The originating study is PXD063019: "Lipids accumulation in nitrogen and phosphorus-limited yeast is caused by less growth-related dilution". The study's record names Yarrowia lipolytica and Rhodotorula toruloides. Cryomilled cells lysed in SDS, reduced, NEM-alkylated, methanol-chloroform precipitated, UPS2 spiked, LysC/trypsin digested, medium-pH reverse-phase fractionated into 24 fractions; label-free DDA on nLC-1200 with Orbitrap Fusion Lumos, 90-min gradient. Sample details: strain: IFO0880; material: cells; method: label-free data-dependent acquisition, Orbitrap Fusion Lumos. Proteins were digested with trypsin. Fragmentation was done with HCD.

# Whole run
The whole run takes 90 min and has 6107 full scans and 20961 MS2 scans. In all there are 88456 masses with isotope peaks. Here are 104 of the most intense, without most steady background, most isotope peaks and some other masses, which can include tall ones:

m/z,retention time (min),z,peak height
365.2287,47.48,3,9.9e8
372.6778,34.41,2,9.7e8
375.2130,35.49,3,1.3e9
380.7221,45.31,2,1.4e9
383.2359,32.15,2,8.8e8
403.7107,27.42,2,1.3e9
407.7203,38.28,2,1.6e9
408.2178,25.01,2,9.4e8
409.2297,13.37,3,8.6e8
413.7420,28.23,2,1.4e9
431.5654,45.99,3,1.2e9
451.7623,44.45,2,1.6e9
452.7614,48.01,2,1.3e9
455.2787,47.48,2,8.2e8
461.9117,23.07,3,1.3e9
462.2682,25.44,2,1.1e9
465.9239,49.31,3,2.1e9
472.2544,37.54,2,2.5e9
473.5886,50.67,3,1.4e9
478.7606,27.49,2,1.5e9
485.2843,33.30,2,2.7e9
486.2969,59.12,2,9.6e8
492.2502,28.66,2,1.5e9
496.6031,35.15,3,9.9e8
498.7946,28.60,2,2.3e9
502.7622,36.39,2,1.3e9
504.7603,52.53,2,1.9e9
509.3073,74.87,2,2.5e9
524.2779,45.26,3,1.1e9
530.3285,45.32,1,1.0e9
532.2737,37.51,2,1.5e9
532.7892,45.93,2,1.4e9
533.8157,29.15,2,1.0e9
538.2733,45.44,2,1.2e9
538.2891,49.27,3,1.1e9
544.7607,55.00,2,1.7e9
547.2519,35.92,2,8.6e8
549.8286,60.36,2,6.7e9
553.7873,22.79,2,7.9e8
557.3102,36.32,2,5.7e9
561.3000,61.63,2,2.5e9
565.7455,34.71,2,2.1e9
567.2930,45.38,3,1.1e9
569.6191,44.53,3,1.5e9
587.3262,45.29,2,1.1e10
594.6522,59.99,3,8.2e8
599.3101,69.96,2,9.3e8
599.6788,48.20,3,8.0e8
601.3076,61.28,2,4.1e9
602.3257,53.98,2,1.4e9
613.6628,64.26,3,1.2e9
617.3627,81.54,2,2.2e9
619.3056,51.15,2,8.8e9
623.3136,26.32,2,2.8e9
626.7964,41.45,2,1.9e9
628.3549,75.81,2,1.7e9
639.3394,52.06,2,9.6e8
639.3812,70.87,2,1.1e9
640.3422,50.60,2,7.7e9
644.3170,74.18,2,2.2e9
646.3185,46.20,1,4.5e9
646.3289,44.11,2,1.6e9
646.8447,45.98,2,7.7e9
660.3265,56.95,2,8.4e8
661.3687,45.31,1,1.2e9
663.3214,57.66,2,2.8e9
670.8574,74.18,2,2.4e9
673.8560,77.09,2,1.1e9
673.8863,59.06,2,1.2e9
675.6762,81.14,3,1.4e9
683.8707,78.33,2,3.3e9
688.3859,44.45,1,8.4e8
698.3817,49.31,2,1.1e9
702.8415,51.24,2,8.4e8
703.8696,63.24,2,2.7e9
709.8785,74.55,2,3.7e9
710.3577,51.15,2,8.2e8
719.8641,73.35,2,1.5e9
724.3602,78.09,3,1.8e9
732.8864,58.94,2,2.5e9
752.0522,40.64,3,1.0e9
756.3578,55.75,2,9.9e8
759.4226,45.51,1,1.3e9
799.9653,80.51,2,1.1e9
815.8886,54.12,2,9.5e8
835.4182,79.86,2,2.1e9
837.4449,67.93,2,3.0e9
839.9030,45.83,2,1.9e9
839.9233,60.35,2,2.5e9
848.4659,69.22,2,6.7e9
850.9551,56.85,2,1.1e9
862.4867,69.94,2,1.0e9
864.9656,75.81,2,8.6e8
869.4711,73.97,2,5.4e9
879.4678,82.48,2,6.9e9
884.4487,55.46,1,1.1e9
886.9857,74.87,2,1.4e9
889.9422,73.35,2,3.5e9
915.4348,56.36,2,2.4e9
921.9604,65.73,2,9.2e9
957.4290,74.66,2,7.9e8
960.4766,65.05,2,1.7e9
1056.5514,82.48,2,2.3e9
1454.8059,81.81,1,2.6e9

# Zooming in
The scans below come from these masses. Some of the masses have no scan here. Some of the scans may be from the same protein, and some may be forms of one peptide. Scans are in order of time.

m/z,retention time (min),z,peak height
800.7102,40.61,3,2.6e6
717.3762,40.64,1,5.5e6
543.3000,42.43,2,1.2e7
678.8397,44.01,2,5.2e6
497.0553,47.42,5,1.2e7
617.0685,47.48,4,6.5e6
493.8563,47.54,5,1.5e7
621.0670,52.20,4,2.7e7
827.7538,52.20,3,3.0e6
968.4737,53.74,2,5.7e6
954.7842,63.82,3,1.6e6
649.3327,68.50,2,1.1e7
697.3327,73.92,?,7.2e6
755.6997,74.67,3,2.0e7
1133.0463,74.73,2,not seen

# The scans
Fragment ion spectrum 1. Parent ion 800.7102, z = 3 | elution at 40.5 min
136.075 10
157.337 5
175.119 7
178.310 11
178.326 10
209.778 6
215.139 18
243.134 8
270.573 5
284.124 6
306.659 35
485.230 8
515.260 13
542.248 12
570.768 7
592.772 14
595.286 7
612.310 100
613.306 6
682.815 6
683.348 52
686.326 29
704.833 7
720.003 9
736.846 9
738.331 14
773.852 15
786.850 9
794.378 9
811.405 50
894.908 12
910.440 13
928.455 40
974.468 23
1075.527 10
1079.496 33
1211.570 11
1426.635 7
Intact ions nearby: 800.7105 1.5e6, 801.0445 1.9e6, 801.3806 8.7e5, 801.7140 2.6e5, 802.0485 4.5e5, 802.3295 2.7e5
Peak labels: y1+ +R (175.119); y4+ +PQD (515.260); y5+ +P (612.310); y5++ (306.659); y6+ +A (683.348); y7+ +Q (811.405); y8+ +Y (974.468); y9+ +T (1075.527); y10++ +N (595.286); y13++ +PGE (736.846); y19++ (1079.496); y19+++ (720.003); b2+ +EL (243.134); b8+ (928.455); b11+ +PGE (1211.570); b16++ (894.908); y7-NH3+ (794.378); b8-H2O+ (910.440); b13-H2O++ (704.833); b14-NH3++ (786.850); a2+ (215.139); internal PGE (284.124); internal PPRGYD (686.326); imm. Y (136.075)
Plausible peptides:
* ELPPRGYDPGENTYQAPPQDR: 0.99

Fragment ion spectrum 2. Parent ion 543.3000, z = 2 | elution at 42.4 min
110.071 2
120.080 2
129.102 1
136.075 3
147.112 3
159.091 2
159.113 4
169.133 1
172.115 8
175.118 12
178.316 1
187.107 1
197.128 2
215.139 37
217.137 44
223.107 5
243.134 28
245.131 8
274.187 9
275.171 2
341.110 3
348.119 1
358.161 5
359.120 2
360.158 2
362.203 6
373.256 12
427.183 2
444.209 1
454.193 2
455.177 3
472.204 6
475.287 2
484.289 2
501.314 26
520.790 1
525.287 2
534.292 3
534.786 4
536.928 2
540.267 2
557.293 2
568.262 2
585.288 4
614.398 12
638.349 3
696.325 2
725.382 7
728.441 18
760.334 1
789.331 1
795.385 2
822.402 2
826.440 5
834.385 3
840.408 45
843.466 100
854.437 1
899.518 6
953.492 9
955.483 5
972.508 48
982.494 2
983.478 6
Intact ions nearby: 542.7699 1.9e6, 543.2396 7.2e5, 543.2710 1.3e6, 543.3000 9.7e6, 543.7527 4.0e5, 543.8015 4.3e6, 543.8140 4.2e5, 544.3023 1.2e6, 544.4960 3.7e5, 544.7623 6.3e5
Peak labels: y1+ +R (175.118); y2+ +V (274.187); y3+ +V (373.256); y4+ +Q (501.314); y5+ +L (614.398); y6+ +N (728.441); y7+ +D (843.466); y8+ +E (972.508); b2+ +IE (243.134); b3+ +D (358.161); b4+ +N (472.204); b5+ +L (585.288); y4-NH3+ (484.289); y7-NH3+ (826.440); y8-NH3+ (955.483); b4-H2O+ (454.193); b4-NH3+ (455.177); b5-NH3+ (568.262); b6-NH3+ (696.325); b7-NH3+ (795.385); a2+ (215.139); a4+ (444.209); a5+ (557.293); precursor-H2O++ (534.292); precursor-NH3++ (534.786); internal EDN-H2O (341.110); internal EDN (359.120)
Plausible peptides:
* IEDNLQVVR: 0.99
Likely co-fragmented peptide: MIDSYLSQK [z=2] - y1+ (147.112); b2+ (245.131); y2+ (275.171); b3+ (360.158); y3+ (362.203); y4+ (475.287); y5+ (638.349); y6+ (725.382); y7+ (840.408); y8+ (953.492)

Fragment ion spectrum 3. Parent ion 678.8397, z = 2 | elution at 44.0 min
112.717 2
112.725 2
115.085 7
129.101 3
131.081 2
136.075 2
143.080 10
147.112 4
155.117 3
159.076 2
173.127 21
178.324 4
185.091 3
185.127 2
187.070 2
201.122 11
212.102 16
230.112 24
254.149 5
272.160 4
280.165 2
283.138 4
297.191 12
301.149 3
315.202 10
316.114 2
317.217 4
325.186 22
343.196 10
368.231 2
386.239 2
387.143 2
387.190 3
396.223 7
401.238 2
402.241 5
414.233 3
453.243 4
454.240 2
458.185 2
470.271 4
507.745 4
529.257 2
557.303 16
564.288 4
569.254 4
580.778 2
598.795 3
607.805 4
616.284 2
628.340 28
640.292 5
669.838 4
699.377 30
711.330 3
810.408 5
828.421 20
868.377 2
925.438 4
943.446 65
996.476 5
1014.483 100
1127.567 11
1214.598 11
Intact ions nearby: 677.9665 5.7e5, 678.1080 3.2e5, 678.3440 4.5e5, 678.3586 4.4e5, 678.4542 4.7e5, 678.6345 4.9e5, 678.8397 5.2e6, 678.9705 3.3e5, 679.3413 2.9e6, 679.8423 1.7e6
Peak labels: y1+ +K (147.112); y3+ +GL (317.217); y4+ +H[Oxidation] (470.271); y5+ +S (557.303); y6+ +A (628.340); y7+ +A (699.377); y8+ +E (828.421); y9+ +D (943.446); y10+ +A (1014.483); y10++ (507.745); y11+ +I (1127.567); y11++ (564.288); y12+ +S (1214.598); y12++ (607.805); b2+ +AA (143.080); b3+ +S (230.112); b4+ +I (343.196); b5+ +A (414.233); b6+ +D (529.257); y1-H2O+ (129.101); y4-NH3+ (453.243); y8-H2O+ (810.408); y9-H2O+ (925.438); y10-H2O+ (996.476); y12-H2O++ (598.795); b3-H2O+ (212.102); b4-H2O+ (325.186); b5-H2O+ (396.223); b7-H2O+ (640.292); b8-H2O+ (711.330); a2+ (115.085); a4+ (315.202); a5+ (386.239); precursor-H2O++ (669.838); internal AS-CO (131.081); internal AS (159.076); internal SI-CO (173.127); internal IA (185.127); internal AD (187.070); internal SI (201.122); internal ASI-H2O (254.149); internal ASI (272.160); internal ADE (316.114)
Plausible peptides:
* AASIADEAASH[Oxidation]GLK: 0.90

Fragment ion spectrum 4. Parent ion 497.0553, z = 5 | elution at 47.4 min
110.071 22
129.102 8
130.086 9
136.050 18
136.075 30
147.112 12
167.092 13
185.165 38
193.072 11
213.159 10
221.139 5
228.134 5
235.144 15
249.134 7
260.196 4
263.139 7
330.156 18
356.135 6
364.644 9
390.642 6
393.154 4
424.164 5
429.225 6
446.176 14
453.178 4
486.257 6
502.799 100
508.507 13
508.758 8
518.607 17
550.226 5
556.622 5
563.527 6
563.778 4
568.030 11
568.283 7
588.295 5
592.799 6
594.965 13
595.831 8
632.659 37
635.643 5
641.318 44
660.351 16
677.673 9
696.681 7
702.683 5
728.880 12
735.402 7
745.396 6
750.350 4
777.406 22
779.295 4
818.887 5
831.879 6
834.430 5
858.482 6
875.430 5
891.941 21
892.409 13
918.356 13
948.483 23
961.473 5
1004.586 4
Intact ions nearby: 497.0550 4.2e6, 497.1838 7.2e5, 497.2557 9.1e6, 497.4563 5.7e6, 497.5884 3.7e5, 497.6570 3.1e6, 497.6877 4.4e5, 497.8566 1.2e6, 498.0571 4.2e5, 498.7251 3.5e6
Peak labels: y1+ +K (147.112); y2+ +L (260.196); y7+ (735.402); y9+ +IR (1004.586); y9++ (502.799); y11++ +AD (595.831); y12++ +E (660.351); y13++ +H (728.880); y13+++ (486.257); y14++ +P (777.406); y14+++ (518.607); y15++ +N (834.430); y15+++ (556.622); y16++ +D (891.941); y16+++ (594.965); y17++ +L (948.483); y17+++ (632.659); y19+++ +GH[Oxidation] (702.683); b2+ +IV (213.159); y1-H2O+ (129.102); y1-NH3+ (130.086); b5-H2O+ (568.283); a2+ (185.165); internal VY-CO (235.144); internal VY (263.139); internal PHEAD (550.226); imm. H (110.071); imm. Y (136.075)
Plausible peptides:
* IVYGH[Oxidation]LDNPHEADIRPGASYLK: 0.70

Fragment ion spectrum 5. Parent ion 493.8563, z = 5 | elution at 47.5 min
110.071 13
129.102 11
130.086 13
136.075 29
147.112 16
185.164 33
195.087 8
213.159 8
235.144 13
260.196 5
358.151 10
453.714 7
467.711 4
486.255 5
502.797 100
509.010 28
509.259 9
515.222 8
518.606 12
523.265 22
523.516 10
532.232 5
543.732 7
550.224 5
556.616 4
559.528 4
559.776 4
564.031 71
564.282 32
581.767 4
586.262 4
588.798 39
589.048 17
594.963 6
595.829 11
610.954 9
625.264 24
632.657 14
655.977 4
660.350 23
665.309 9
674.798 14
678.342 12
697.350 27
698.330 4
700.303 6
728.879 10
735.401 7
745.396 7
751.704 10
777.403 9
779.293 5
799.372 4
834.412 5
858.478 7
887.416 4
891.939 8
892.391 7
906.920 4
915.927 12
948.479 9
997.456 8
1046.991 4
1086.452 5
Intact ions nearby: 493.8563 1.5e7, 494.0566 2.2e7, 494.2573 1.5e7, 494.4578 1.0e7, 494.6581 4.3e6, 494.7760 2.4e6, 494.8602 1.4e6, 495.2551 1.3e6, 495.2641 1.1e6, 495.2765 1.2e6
Peak labels: y1+ +K (147.112); y2+ +L (260.196); y7+ (735.401); y9++ +IR (502.797); y11++ +AD (595.829); y12++ +E (660.350); y13++ +H (728.879); y13+++ (486.255); y14++ +P (777.403); y14+++ (518.606); y15+++ +N (556.616); y16++ +D (891.939); y16+++ (594.963); y17++ +L (948.479); y17+++ (632.657); y18+++ +H (678.342); y19+++ +G (697.350); y20+++ +Y (751.704); b2+ +IV (213.159); y1-H2O+ (129.102); y1-NH3+ (130.086); b12-NH3++ (665.309); a2+ (185.164); internal GH (195.087); internal YGH (358.151); internal PHEAD (550.224); imm. H (110.071); imm. Y (136.075)
Plausible peptides:
* IVYGHLDNPHEADIRPGASYLK: 0.99

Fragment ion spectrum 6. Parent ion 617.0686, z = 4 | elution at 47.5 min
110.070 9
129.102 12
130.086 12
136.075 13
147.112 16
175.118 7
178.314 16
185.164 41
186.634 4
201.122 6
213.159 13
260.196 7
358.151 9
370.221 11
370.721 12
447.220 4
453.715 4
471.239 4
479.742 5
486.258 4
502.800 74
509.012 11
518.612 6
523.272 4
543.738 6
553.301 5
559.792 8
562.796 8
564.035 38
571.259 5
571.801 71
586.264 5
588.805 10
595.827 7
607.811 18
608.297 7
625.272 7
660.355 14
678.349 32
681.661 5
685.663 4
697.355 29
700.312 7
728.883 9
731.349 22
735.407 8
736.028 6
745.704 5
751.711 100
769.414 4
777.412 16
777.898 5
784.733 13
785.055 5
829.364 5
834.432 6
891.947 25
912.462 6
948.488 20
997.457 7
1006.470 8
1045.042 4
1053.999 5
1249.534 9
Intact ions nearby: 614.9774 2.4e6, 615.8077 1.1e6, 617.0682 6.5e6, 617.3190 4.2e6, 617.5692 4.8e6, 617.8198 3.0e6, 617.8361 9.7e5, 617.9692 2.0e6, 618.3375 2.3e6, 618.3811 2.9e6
Same neutral mass as scan 5, at another charge and at about the same time. The peaks in common include that scan's y13+++, y14++, y14+++, y16++, y17++, y18+++, y19+++ and y20+++.
Peak labels: y1+ +K (147.112); y2+ +L (260.196); y7+ (735.407); y9++ +IR (502.800); y11++ +AD (595.827); y12++ +E (660.355); y13++ +H (728.883); y13+++ (486.258); y14++ +P (777.412); y14+++ (518.612); y15++ +N (834.432); y16++ +D (891.947); y17++ +L (948.488); y18+++ +H (678.349); y19+++ +G (697.355); y20+++ +Y (751.711); y20++++ (564.035); y21+++ +V (784.733); y21++++ (588.805); b2+ +IV (213.159); b8+ (912.462); b13++ (731.349); b20+++ (736.028); y1-H2O+ (129.102); y1-NH3+ (130.086); a2+ (185.164); internal YGH (358.151); internal YGHL (471.239); imm. H (110.070); imm. Y (136.075)
Plausible peptides:
* IVYGHLDNPHEADIRPGASYLK: 0.99

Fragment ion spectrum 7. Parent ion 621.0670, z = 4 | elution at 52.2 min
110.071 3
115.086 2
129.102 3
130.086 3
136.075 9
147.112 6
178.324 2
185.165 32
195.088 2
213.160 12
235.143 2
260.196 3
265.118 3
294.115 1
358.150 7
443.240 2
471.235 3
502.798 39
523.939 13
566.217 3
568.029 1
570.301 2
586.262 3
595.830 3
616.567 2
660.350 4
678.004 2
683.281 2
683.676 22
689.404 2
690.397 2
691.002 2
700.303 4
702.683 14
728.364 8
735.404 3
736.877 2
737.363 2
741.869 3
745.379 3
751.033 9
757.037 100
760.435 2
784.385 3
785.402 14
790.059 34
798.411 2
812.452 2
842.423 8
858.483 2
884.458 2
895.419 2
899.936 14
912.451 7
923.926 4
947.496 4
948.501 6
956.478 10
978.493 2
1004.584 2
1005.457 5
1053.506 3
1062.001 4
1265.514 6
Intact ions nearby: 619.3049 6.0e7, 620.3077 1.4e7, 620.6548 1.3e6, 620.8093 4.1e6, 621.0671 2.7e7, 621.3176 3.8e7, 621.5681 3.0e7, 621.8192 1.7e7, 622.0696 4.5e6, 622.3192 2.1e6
Compared with scan 6, the neutral mass is about 15.99 Da heavier. Recurring here: that scan's b2+, b8+, y1+, y2+, y7+, y9++, y11++ and y12++. Moved by the same mass, divided by the ion's charge: scan 6's y13++ to 736.877, y14++ to 785.402, y14+++ to 523.939, y15++ to 842.423, y16++ to 899.936.
Peak labels: y1+ +K (147.112); y2+ +L (260.196); y7+ (735.404); y9+ +IR (1004.584); y9++ (502.798); y11++ +AD (595.830); y12++ +E (660.350); y13++ +H[Oxidation] (736.877); y14++ +P (785.402); y14+++ (523.939); y15++ +N (842.423); y16++ +D (899.936); y17++ +L (956.478); y18+++ +H (683.676); y19+++ +G (702.683); y20+++ +Y (757.037); y20++++ (568.029); y21+++ +V (790.059); b2+ +IV (213.160); b5+ +YGH (570.301); b7+ +LD (798.411); b8+ +N (912.451); y1-H2O+ (129.102); y1-NH3+ (130.086); y13-NH3++ (728.364); a2+ (185.165); a8+ (884.458); precursor-H2O++++ (616.567); internal GH (195.088); internal YGH (358.150); internal YGHL (471.235); internal PH[Oxidation]EAD (566.217); imm. H (110.071); imm. Y (136.075)
Plausible peptides:
* IVYGHLDNPH[Oxidation]EADIRPGASYLK: 0.90

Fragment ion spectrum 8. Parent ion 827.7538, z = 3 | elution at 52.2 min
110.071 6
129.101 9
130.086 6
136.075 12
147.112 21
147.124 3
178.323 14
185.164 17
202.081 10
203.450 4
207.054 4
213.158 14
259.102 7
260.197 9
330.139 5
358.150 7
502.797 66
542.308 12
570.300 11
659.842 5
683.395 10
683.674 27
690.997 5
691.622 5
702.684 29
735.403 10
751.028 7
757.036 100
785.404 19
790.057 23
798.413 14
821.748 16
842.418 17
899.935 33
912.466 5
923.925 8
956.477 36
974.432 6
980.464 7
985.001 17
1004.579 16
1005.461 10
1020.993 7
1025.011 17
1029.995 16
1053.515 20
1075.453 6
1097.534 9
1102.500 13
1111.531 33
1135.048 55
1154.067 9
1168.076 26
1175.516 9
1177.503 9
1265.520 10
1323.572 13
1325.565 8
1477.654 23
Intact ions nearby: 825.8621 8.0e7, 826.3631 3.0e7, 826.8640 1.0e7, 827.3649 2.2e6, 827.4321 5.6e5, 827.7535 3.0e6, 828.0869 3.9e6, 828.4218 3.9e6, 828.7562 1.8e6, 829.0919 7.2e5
The same neutral mass as scan 7, in a different charge state and at about the same time. The peaks in common include scan 7's y9++, y14++, y15++, y16++, y17++, y19+++, y20+++ and y21+++.
Peak labels: y1+ +K (147.112); y2+ +L (260.197); y7+ (735.403); y9+ +IR (1004.579); y9++ (502.797); y14++ (785.404); y15++ +N (842.418); y16++ +D (899.935); y17++ +L (956.477); y18++ +H (1025.011); y19++ +G (1053.515); y19+++ (702.684); y20++ +Y (1135.048); y20+++ (757.036); y21+++ +V (790.057); b2+ +IV (213.158); b5+ +YGH (570.300); b6+ +L (683.395); b7+ +D (798.413); b8+ +N (912.466); b13+ (1477.654); b19++ (1029.995); b20++ +Y (1111.531); b21++ +L (1168.076); y1-H2O+ (129.101); y1-NH3+ (130.086); b19-H2O++ (1020.993); a2+ (185.164); a5+ (542.308); precursor-H2O+++ (821.748); internal YGH (358.150); imm. H (110.071); imm. Y (136.075)
Plausible peptides:
* IVYGHLDNPH[Oxidation]EADIRPGASYLK: 0.65
* IVYGHLDNP[Oxidation]HEADIRPGASYLK: 0.10
These differ only in where the modification sits.

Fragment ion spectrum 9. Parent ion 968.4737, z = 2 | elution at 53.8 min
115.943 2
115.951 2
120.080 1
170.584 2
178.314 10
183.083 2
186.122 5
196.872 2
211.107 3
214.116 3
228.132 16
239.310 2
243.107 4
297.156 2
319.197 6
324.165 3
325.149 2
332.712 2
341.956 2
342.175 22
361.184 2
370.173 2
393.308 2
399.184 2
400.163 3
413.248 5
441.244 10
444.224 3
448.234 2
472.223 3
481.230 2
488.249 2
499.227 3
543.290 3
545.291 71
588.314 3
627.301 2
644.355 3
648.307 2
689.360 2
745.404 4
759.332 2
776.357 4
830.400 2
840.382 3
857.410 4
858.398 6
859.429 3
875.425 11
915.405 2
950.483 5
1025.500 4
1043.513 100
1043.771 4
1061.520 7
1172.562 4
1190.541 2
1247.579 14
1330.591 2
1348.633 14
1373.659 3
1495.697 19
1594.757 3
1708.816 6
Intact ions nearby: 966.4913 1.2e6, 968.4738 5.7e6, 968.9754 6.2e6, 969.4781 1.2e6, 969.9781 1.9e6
Peak labels: y3+ +TAK (319.197); y4+ +E (448.234); y5+ +P (545.291); y6+ +V (644.355); y7+ +T (745.404); y9+ +W[Oxidation]N (1061.520); y10+ +E (1190.541); y11+ +G (1247.579); y12+ +T (1348.633); y13+ +F (1495.697); y14+ +V (1594.757); y15+ +N (1708.816); b2+ +VQ (228.132); b3+ +N (342.175); b4+ +V (441.244); b5+ +F (588.314); b6+ +T (689.360); b8+ +GE (875.425); y9-H2O+ (1043.513); y10-H2O+ (1172.562); b2-NH3+ (211.107); b3-H2O+ (324.165); b3-NH3+ (325.149); b8-H2O+ (857.410); b8-NH3+ (858.398); b12-H2O+ (1373.659); a4+ (413.248); internal NV-CO (186.122); internal NV (214.116); internal QN (243.107); internal NVF (361.184); internal PETA (399.184); imm. F (120.080)
Plausible peptides:
* VQNVFTGEW[Oxidation]NTVPETAK: 0.75

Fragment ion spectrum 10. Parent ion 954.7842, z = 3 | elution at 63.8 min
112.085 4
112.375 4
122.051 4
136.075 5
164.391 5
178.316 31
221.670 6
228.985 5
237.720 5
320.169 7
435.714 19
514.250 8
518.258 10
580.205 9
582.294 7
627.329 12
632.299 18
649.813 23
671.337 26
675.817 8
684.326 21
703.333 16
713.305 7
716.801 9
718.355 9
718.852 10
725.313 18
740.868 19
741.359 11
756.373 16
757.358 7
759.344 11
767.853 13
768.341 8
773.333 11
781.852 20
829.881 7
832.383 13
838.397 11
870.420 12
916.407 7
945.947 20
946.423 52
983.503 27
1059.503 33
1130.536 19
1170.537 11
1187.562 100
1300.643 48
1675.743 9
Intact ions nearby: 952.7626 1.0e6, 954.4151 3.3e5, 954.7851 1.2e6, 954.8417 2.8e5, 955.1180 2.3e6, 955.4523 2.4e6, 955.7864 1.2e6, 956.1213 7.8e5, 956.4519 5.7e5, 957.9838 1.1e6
Peak labels: y5+ (518.258); y6+ +N (632.299); y7+ +A (703.333); y8+ +E (832.383); y9+ +N (946.423); y10+ +I (1059.503); y11+ +A (1130.536); y12+ +G (1187.562); y13+ +I (1300.643); b2+ +YR (320.169); b4+ +GH (514.250); b5+ +L (627.329); b6+ +E (756.373); b7+ +N (870.420); b7++ (435.714); b8+ +I (983.503); b11++ +SNN (649.813); b12++ +C[Trioxidation] (725.313); b13++ +L (781.852); b14++ +I (838.397); y12-NH3+ (1170.537); b12-NH3++ (716.801); b13-NH3++ (773.333); b14-NH3++ (829.881); imm. R-NH3 (112.085); imm. Y (136.075)
Plausible peptides:
* YRGHLENISNNC[Trioxidation]LIGAINEANGEANK: 0.90

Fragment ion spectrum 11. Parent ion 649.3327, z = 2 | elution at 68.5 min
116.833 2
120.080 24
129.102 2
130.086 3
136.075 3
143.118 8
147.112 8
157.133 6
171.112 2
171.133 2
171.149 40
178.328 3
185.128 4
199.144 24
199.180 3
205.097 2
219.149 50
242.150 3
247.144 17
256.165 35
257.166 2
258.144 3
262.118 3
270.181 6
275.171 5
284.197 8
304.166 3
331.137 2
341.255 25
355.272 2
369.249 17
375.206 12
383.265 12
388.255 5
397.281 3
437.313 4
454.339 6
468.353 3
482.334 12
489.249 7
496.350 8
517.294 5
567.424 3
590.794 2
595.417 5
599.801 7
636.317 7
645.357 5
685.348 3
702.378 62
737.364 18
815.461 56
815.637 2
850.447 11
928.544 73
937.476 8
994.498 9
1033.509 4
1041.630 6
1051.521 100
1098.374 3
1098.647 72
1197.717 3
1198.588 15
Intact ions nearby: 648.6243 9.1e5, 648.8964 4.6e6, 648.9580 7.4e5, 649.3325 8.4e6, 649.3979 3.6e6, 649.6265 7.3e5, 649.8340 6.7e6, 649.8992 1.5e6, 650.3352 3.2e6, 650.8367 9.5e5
Peak labels: y1+ +K (147.112); y3+ +PM (375.206); y4+ +N (489.249); y5+ +F (636.317); y6+ +T (737.364); y7+ +L (850.447); y8+ +S (937.476); y9+ +G (994.498); y10+ +G (1051.521); y11+ +F (1198.588); y11++ (599.801); b2+ +VF (247.144); b3+ +G (304.166); y1-H2O+ (129.102); y1-NH3+ (130.086); y10-H2O+ (1033.509); y11-H2O++ (590.794); a2+ (219.149); internal GSL (258.144); internal FGG (262.118); imm. F (120.080)
Plausible peptides:
* VFGGSLTFNPMK: 0.99

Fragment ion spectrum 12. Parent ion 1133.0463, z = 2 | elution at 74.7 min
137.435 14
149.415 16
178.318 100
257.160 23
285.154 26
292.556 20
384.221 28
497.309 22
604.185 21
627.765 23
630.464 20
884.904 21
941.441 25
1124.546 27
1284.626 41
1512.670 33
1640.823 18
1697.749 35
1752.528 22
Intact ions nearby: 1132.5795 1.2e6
Peak labels: y10+ (1284.626); y11+ +C[Nethylmaleimide] (1512.670); y13+ +NA (1697.749); y14++ +A (884.904); y15++ +L (941.441); b4+ (285.154); b5+ +V (384.221); b6+ +L (497.309); a4+ (257.160); precursor-NH3++ (1124.546)
Plausible peptides:
* AGGVVLANAC[Nethylmaleimide]GPC[Nethylmaleimide]IGQWDRK: 0.90

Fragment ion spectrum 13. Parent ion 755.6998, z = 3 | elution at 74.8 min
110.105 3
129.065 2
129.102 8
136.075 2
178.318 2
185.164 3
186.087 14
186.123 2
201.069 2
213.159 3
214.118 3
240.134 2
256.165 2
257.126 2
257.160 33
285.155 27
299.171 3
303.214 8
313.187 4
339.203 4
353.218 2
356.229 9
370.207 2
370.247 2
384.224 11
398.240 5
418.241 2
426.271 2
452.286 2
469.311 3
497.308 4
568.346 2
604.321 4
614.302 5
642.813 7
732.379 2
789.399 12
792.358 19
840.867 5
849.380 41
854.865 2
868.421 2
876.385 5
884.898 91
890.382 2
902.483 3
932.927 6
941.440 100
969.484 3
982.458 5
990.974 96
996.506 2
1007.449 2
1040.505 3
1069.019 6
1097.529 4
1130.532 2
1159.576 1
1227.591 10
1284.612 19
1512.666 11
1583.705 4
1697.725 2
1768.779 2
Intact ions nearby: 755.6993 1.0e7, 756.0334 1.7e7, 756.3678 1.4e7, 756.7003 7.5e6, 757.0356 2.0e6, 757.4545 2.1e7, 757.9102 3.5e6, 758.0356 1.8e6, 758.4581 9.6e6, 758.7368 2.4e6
Same neutral mass as scan 12, at another charge and at about the same time. Recurring here: scan 12's b4+, b5+, b6+, y10+, y11+, y14++ and y15++.
Peak labels: y2+ +RK (303.214); y3+ +D (418.241); y4+ +W (604.321); y5+ +Q (732.379); y6+ +G (789.399); y7+ +I (902.483); y8+ +C[Nethylmaleimide] (1130.532); y9+ +P (1227.591); y9++ (614.302); y10+ +G (1284.612); y10++ (642.813); y11+ +C[Nethylmaleimide] (1512.666); y12+ +A (1583.705); y12++ (792.358); y13++ +N (849.380); y14+ +A (1768.779); y14++ (884.898); y15++ +L (941.440); y16++ +V (990.974); y17++ +V (1040.505); y18++ +G (1069.019); y19++ +G (1097.529); b2+ +AG (129.065); b3+ +G (186.087); b4+ +V (285.155); b5+ +V (384.224); b6+ +L (497.308); b7+ +A (568.346); y1-H2O+ (129.102); y13-NH3++ (840.867); y14-NH3++ (876.385); y15-NH3++ (932.927); y16-NH3++ (982.458); a4+ (257.160); a5+ (356.229); a6+ (469.311); internal VL-CO (185.164); internal VL (213.159); internal GGV (214.118); internal GVV (256.165); internal ANA (257.126); internal LAN (299.171); internal GGVV (313.187); internal LANA (370.207); internal VLAN (398.240)
Plausible peptides:
* AGGVVLANAC[Nethylmaleimide]GPC[Nethylmaleimide]IGQWDRK: 0.99

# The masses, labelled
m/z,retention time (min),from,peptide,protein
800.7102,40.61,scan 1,ELPPRGYDPGENTYQAPPQDR,"Aconitate hydratase, mitochondrial (A0A061AM03)"
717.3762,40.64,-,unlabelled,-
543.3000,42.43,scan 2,IEDNLQVVR,"Aconitate hydratase, mitochondrial (A0A061AM03)"
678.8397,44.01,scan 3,AASIADEAASH[Oxidation]GLK,"Aconitate hydratase, mitochondrial (A0A061AM03)"
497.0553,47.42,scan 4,IVYGH[Oxidation]LDNPHEADIRPGASYLK (uncertain),"Aconitate hydratase, mitochondrial (A0A061AM03), if the peptide is right"
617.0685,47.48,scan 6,IVYGHLDNPHEADIRPGASYLK,"Aconitate hydratase, mitochondrial (A0A061AM03)"
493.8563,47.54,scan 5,IVYGHLDNPHEADIRPGASYLK,"Aconitate hydratase, mitochondrial (A0A061AM03)"
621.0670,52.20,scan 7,IVYGHLDNPH[Oxidation]EADIRPGASYLK,"Aconitate hydratase, mitochondrial (A0A061AM03)"
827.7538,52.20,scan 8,IVYGHLDNPH[Oxidation]EADIRPGASYLK (uncertain),"Aconitate hydratase, mitochondrial (A0A061AM03), if the peptide is right"
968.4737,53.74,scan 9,VQNVFTGEW[Oxidation]NTVPETAK (uncertain),"Aconitate hydratase, mitochondrial (A0A061AM03), if the peptide is right"
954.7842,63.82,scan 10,YRGHLENISNNC[Trioxidation]LIGAINEANGEANK,"Aconitate hydratase, mitochondrial (A0A061AM03)"
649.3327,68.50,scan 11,VFGGSLTFNPMK,"Aconitate hydratase, mitochondrial (A0A061AM03)"
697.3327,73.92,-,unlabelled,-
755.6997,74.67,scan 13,AGGVVLANAC[Nethylmaleimide]GPC[Nethylmaleimide]IGQWDRK,"Aconitate hydratase, mitochondrial (A0A061AM03)"
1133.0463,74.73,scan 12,AGGVVLANAC[Nethylmaleimide]GPC[Nethylmaleimide]IGQWDRK,"Aconitate hydratase, mitochondrial (A0A061AM03)"

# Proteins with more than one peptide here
- Scans 1, 2, 3, 5, 6, 7, 10, 11, 12 and 13: 7 peptides of Aconitate hydratase, mitochondrial (RHTO0S_03e11430g, A0A061AM03). These scans cover residues 50-58, 71-92, 398-411, 441-460, 502-513, 533-553 and 608-633 of its 783 residues. Scans 4, 8 and 9 may belong here too.